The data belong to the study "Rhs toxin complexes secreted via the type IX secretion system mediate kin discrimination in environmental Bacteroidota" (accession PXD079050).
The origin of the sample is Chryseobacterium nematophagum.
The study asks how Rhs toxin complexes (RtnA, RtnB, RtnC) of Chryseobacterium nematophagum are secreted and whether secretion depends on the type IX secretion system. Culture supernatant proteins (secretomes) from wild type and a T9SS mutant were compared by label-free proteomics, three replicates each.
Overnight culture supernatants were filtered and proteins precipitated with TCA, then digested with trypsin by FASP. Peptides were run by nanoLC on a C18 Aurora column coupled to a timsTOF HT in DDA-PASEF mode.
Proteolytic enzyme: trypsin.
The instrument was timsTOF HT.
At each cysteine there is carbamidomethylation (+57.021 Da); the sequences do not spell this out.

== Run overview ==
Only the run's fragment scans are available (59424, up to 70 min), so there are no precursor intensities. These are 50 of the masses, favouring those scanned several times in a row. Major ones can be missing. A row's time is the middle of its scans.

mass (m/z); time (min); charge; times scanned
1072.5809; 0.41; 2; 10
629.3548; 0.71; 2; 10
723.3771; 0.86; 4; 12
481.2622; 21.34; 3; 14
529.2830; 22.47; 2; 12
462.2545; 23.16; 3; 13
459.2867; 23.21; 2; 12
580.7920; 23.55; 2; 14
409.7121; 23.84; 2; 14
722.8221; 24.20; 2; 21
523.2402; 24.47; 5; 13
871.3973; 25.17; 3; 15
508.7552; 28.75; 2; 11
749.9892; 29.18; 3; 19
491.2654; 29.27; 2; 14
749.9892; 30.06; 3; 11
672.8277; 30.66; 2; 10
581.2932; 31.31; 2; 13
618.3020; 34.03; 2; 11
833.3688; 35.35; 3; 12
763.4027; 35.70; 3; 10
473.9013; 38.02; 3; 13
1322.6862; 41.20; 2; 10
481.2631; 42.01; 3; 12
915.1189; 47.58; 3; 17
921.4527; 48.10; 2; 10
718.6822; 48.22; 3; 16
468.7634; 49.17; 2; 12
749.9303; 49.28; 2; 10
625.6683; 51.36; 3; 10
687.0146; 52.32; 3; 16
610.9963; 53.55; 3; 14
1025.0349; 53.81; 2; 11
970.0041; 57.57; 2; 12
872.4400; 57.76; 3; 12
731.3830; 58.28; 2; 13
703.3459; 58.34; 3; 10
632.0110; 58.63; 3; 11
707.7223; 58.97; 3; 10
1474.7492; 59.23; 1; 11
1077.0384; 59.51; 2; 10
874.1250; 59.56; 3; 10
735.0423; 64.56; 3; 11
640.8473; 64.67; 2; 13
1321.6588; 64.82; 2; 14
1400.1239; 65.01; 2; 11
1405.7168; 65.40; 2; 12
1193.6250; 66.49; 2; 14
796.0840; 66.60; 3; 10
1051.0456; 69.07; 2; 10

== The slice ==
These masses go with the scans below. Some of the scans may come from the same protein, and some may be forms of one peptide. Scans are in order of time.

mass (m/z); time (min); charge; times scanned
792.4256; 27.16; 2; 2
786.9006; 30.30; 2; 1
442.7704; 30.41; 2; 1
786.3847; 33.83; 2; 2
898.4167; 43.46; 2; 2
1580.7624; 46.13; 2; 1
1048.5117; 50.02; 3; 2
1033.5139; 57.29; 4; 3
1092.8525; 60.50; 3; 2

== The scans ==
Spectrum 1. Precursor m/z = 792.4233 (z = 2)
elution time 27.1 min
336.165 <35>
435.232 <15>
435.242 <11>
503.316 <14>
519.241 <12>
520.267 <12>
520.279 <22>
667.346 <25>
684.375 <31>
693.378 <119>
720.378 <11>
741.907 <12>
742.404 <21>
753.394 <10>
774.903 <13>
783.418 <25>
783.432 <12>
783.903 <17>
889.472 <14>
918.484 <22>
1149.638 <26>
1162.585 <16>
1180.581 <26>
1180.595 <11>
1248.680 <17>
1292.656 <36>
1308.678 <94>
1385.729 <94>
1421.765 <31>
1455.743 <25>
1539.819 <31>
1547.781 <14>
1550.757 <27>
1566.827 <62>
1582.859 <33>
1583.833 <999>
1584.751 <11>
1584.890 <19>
Fragment assignments:
ion	m/z
y4	519.241
y7	889.472
y9	1149.638
y10	1248.680
y11	1385.729
y11²⁺	693.378
y12²⁺	741.907
b3	336.165
b4	435.232
b11	1308.678
y11-H2O²⁺	684.375
p-H2O²⁺	783.418
p-NH3²⁺	783.903
p	1583.833
Proposed peptides: {"TPHVFIIQ[Deamidated]KENEK": 0.90}
Protein: Thioredoxin family protein (D1632_02510, A0A3M7LGZ9)

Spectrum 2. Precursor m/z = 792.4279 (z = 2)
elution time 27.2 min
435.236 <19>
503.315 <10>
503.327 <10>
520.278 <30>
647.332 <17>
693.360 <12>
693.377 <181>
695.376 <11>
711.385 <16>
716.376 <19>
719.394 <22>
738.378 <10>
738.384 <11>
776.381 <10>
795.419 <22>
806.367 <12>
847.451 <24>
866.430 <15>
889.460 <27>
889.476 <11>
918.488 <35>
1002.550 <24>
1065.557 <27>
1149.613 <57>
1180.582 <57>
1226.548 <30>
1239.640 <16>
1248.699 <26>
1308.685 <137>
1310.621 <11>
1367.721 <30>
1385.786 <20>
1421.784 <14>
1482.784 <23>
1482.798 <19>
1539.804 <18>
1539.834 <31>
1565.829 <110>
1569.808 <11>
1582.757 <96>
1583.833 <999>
Same precursor as scan 1 and at about the same time. Recurring here: scan 1's b4, b11, y7, y9, y10 and y11²⁺.
Fragment assignments:
ion	m/z
y5	647.332
y6	776.381
y7	889.460
y8	1002.550
y9	1149.613
y10	1248.699
y11²⁺	693.377
y12	1482.798
b4	435.236
b6	695.376
b11	1308.685
y11-H2O	1367.721
Proposed peptides: {"TPHVFIIQ[Deamidated]KENEK": 0.85, "TPHVFIIQKEN[Deamidated]EK": 0.05}
Too few site-determining ions to place the modification firmly.
Protein: Thioredoxin family protein (D1632_02510, A0A3M7LGZ9)

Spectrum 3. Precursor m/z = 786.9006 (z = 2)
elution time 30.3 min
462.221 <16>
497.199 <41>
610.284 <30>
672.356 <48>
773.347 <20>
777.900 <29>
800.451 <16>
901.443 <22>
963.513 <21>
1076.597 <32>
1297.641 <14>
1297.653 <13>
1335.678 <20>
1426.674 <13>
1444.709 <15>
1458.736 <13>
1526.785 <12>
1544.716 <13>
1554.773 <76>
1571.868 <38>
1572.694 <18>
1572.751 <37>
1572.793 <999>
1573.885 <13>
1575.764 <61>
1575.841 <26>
Fragment assignments: no ion series assigned
Proposed peptides: none found

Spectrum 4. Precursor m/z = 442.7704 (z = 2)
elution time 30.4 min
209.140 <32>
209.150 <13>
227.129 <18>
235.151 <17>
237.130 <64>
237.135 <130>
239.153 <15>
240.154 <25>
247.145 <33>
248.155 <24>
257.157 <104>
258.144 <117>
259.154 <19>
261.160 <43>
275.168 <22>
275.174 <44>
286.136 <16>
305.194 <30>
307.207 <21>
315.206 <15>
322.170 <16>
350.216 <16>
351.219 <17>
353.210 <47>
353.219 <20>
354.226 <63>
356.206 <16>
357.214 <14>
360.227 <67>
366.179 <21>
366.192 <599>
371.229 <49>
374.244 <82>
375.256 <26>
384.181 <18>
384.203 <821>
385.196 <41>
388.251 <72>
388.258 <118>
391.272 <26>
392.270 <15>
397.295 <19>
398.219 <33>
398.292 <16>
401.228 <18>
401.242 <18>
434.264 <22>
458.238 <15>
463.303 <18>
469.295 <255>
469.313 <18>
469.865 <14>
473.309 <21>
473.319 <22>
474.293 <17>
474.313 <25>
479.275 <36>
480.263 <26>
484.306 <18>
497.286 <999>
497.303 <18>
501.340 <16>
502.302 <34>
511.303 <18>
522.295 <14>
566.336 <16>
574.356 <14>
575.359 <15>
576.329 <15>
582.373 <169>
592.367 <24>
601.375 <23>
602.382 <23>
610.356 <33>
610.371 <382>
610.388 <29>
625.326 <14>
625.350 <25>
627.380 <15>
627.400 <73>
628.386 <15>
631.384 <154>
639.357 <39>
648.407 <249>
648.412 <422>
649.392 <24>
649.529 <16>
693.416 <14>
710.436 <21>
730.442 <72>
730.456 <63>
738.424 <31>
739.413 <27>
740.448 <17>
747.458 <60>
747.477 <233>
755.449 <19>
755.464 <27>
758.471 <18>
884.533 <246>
Fragment assignments:
ion	m/z
y2	275.174
y3	388.258
y4	501.340
y5	648.407
y6	747.477
y6²⁺	374.244
b2	237.135
b3	384.203
b4	497.286
b5	610.371
b6	738.424
y2-NH3	258.144
y3-NH3	371.229
y4-NH3	484.306
y5-NH3	631.384
y6-NH3	730.456
b3-H2O	366.192
b4-H2O	479.275
b5-H2O	592.367
a2	209.140
a3	356.206
a4	469.295
a5	582.373
a6	710.436
p-NH3²⁺	434.264
p	884.533
int. VF	247.145
int. FI	261.160
int. VFI	360.227
int. VFII	473.309
int. FIIQ	502.302
Proposed peptides: {"HVFIIQK": 0.99}
Protein: Thioredoxin family protein (D1632_02510, A0A3M7LGZ9)

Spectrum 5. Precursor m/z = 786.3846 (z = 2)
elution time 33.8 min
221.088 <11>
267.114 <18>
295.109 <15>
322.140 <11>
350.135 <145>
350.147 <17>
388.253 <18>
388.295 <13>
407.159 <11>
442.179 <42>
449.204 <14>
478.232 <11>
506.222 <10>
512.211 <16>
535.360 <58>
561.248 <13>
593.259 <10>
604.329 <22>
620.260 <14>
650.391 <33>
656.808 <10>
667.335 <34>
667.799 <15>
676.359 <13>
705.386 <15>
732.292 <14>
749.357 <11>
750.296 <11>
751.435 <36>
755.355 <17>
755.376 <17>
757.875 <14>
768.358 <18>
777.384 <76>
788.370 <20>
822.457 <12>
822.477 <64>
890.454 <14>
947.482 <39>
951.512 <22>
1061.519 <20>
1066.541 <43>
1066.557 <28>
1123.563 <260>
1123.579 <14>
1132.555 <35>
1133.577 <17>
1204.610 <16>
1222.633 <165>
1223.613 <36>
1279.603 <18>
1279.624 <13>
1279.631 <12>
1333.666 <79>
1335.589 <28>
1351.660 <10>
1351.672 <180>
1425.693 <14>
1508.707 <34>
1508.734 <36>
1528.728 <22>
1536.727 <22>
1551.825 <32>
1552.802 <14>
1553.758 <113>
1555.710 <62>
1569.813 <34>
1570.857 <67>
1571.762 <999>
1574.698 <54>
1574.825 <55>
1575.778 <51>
Fragment assignments:
ion	m/z
y3	388.295
y4	535.360
y5	650.391
y6	751.435
y7	822.477
y8	951.512
y9	1066.541
y10	1123.563
y11	1222.633
y12	1351.672
y13²⁺	757.875
b3	350.135
b4	449.204
b5	506.222
b7	750.296
y11-H2O	1204.610
y12-H2O	1333.666
y12-H2O²⁺	667.335
y13-NH3²⁺	749.357
b7-H2O	732.292
a3	322.140
a5	478.232
p-H2O²⁺	777.384
p	1571.762
Proposed peptides: {"GYEVGDEATDFKLK": 0.99}
Protein: Thioredoxin family protein (D1632_02510, A0A3M7LGZ9)
Apparently also in the isolation window: M[Oxidation]FFANGNATTDAIGK [z=2] - b2 295.109, y4 388.253, b3 442.179, y6 604.329, y9 890.454, y10 947.482, y11 1061.519, y12 1132.555, y13 1279.631

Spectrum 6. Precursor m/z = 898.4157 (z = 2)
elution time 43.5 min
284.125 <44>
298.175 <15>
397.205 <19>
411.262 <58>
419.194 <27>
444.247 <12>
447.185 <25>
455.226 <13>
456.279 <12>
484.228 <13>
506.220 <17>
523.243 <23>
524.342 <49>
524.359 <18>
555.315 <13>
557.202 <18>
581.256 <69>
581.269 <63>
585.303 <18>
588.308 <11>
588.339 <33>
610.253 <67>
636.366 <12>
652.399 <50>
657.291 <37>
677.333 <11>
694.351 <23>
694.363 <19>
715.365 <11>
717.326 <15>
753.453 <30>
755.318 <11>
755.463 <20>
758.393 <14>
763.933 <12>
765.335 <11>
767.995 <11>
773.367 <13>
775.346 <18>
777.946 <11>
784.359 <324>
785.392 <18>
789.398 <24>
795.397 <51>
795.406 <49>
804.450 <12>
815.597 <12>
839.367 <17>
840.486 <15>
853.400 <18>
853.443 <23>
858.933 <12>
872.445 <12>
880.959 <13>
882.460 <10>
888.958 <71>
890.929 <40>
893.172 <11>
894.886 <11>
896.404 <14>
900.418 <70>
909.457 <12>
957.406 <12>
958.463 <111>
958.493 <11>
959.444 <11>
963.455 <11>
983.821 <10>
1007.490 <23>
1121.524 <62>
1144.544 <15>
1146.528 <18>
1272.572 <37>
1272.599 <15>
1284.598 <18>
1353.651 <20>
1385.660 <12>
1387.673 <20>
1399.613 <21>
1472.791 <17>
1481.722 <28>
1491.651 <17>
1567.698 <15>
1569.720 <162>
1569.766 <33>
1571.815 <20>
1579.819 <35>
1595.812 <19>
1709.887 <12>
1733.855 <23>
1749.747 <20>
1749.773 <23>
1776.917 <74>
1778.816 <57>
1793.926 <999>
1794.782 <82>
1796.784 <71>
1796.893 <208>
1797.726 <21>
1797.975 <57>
Fragment assignments: no ion series assigned
Proposed peptides: unidentified

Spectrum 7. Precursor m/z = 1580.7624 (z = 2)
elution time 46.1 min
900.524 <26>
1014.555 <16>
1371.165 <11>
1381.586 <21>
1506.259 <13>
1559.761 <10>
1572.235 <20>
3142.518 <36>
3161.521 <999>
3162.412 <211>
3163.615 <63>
Fragment assignments:
ion	m/z
y11	1381.586
b9	900.524
b10	1014.555
Proposed peptides: {"SLGYPVVAINPNDPNVQPEDGYQQM[Oxidation]IER isolated at M+1": 0.45, "SLGYPVVAINPN[Deamidated]DPNVQPEDGYQQM[Oxidation]IER": 0.05}
A deamidated peptide is hard to tell from a heavier isotope of the unmodified one.
Protein: Thioredoxin family protein (D1632_02510, A0A3M7LGZ9), if the peptide is right

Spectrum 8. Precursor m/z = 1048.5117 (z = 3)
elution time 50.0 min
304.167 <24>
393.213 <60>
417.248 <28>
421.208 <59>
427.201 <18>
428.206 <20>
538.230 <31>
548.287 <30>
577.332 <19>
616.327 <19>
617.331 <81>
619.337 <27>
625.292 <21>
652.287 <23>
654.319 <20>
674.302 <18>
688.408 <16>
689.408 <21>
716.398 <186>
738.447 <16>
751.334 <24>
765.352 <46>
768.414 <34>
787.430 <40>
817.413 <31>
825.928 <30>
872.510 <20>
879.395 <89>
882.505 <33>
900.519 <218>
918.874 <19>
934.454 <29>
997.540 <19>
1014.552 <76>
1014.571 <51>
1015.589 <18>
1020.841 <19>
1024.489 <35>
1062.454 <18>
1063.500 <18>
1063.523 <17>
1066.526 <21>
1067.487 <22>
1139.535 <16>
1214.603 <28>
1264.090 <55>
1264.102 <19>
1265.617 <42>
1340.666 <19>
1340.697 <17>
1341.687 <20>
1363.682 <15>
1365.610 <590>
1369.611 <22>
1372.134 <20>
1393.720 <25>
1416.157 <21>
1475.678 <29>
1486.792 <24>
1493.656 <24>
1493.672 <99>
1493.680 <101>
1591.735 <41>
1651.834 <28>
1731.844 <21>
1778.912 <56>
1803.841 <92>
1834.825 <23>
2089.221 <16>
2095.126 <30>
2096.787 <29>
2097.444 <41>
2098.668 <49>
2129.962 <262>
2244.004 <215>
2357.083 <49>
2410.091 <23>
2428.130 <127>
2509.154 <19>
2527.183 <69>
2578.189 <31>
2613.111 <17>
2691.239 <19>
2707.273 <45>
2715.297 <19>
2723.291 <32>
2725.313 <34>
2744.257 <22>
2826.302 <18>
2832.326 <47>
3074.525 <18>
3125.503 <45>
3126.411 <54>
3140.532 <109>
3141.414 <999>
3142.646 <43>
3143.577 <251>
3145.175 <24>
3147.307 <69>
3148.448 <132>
Fragment assignments:
ion	m/z
y2	304.167
y3	417.248
y4	548.287
y8	1024.489
y11	1365.610
y12	1493.672
y15	1803.841
y18	2129.962
y19	2244.004
y20	2357.083
y21	2428.130
y22	2527.183
y22²⁺	1264.102
y24	2723.291
b4	421.208
b6	617.331
b7	716.398
b8	787.430
b9	900.519
b10	1014.571
b13	1340.697
b17	1778.912
y11-H2O²⁺	674.302
y12-H2O	1475.678
y21-H2O	2410.091
y22-H2O	2509.154
b9-H2O	882.505
b10-NH3	997.540
a4	393.213
a7	688.408
int. PNDPN	538.230
Proposed peptides: {"SLGYPVVAINPNDPNVQPEDGYQQMIER": 0.99}
Protein: Thioredoxin family protein (D1632_02510, A0A3M7LGZ9)

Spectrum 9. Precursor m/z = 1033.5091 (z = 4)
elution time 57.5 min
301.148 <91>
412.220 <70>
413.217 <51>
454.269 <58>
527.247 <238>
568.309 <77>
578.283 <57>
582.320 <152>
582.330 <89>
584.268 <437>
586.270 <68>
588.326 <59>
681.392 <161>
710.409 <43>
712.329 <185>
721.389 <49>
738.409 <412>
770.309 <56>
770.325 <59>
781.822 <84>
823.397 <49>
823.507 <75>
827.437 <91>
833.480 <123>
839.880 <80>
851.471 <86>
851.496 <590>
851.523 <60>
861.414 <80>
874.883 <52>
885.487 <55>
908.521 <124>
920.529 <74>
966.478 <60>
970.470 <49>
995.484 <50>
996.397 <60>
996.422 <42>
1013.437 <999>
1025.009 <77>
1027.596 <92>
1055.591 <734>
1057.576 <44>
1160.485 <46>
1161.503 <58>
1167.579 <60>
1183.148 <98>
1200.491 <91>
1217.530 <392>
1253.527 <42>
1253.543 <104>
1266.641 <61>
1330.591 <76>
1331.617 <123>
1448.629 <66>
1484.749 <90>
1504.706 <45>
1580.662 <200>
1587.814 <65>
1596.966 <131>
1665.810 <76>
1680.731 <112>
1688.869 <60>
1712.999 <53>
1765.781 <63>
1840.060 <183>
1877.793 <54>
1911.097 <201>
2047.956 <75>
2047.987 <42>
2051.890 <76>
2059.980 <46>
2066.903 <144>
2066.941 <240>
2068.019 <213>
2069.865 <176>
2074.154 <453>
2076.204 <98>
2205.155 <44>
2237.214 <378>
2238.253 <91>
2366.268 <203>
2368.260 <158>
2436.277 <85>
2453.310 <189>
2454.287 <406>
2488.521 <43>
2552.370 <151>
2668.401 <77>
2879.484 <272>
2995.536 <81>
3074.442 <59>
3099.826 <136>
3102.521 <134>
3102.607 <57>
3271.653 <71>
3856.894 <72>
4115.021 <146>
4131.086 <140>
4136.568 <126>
Fragment assignments:
ion	m/z
y15	1596.966
y17	1840.060
y17²⁺	920.529
y18	1911.097
y19	2074.154
y20	2237.214
y21	2366.268
y22	2453.310
y23	2552.370
y23³⁺	851.471
y34³⁺	1266.641
b8	861.414
b11	1253.543
b16	1765.781
y22-NH3	2436.277
b17-NH3	1877.793
Proposed peptides: {"YIGAIDNNYDNPNDVSEYYAQDALNALIKGEPIKTTK": 0.90}
Protein: Thioredoxin family protein (D1632_02510, A0A3M7LGZ9)

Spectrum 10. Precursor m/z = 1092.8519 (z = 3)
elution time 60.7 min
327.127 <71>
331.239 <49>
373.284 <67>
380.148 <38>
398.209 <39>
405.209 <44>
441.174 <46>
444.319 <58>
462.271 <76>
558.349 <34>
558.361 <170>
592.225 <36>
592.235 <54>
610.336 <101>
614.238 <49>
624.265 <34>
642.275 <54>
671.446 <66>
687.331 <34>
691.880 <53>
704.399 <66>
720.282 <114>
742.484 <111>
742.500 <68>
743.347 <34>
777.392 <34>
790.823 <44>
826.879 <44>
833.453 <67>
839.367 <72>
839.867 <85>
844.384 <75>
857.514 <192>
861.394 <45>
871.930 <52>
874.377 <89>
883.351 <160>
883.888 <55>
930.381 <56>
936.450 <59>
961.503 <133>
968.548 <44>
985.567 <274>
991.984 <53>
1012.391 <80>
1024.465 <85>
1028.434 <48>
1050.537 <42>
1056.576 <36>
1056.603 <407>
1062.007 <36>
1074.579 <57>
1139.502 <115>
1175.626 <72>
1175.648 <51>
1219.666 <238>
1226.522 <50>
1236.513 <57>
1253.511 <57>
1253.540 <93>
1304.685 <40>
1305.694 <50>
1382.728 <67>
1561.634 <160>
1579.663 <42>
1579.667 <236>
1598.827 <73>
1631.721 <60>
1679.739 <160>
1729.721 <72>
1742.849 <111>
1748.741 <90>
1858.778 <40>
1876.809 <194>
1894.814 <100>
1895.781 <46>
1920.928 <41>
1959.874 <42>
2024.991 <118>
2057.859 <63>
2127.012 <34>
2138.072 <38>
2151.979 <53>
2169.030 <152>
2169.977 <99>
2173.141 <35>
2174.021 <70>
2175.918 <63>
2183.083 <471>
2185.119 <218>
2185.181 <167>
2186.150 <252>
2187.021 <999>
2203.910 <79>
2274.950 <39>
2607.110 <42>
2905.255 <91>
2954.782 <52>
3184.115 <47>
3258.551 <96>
Compared with scan 9, this peptide measures about 854.47 Da lighter. The peaks in common include scan 9's b8 and b11. Shifted by that mass: that scan's y15 to 742.484 (y7 here), y17 to 985.567 (y9 here), y18 to 1056.603 (y10 here), y19 to 1219.666 (y11 here), y20 to 1382.728 (y12 here).
Fragment assignments:
ion	m/z
y3	373.284
y4	444.319
y5	558.361
y6	671.446
y7	742.484
y8	857.514
y9	985.567
y10	1056.603
y11	1219.666
y11²⁺	610.336
y12	1382.728
y12²⁺	691.880
y14	1598.827
y19	2138.072
b4	405.209
b8	861.394
b9	1024.465
b10	1139.502
b11	1253.540
b14	1579.667
b17	1894.814
b18	2057.859
y9-NH3	968.548
b8-NH3	844.384
b11-NH3	1236.513
b14-H2O	1561.634
b16-NH3	1748.741
b17-H2O	1876.809
b19-NH3	2203.910
b20-NH3	2274.950
int. DNP	327.127
int. SEY	380.148
int. DNPN	441.174
int. PNDVSE	642.275
Proposed peptides: {"YIGAIDNNYDNPNDVSEYYAQDALNALIK": 0.99}
Protein: Thioredoxin family protein (D1632_02510, A0A3M7LGZ9)

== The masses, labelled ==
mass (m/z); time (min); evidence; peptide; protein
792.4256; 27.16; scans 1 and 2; TPHVFIIQ[Deamidated]KENEK; Thioredoxin family protein (A0A3M7LGZ9)
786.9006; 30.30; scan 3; not assigned; -
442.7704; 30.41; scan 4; HVFIIQK; Thioredoxin family protein (A0A3M7LGZ9)
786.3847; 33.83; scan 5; GYEVGDEATDFKLK; Thioredoxin family protein (A0A3M7LGZ9)
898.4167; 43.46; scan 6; not assigned; -
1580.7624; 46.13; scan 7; SLGYPVVAINPNDPNVQPEDGYQQM[Oxidation]IER isolated at M+1 (only a guess); Thioredoxin family protein (A0A3M7LGZ9), if the peptide is right
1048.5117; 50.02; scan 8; SLGYPVVAINPNDPNVQPEDGYQQMIER; Thioredoxin family protein (A0A3M7LGZ9)
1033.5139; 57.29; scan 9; YIGAIDNNYDNPNDVSEYYAQDALNALIKGEPIKTTK; Thioredoxin family protein (A0A3M7LGZ9)
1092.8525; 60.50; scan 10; YIGAIDNNYDNPNDVSEYYAQDALNALIK; Thioredoxin family protein (A0A3M7LGZ9)

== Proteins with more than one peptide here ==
- Scans 1, 2, 4, 5, 8, 9 and 10: 6 peptides of Thioredoxin family protein (D1632_02510, A0A3M7LGZ9). These scans cover residues 40-53, 99-126, 153-165 and 170-206 of its 218 residues. Scan 7 may belong here too.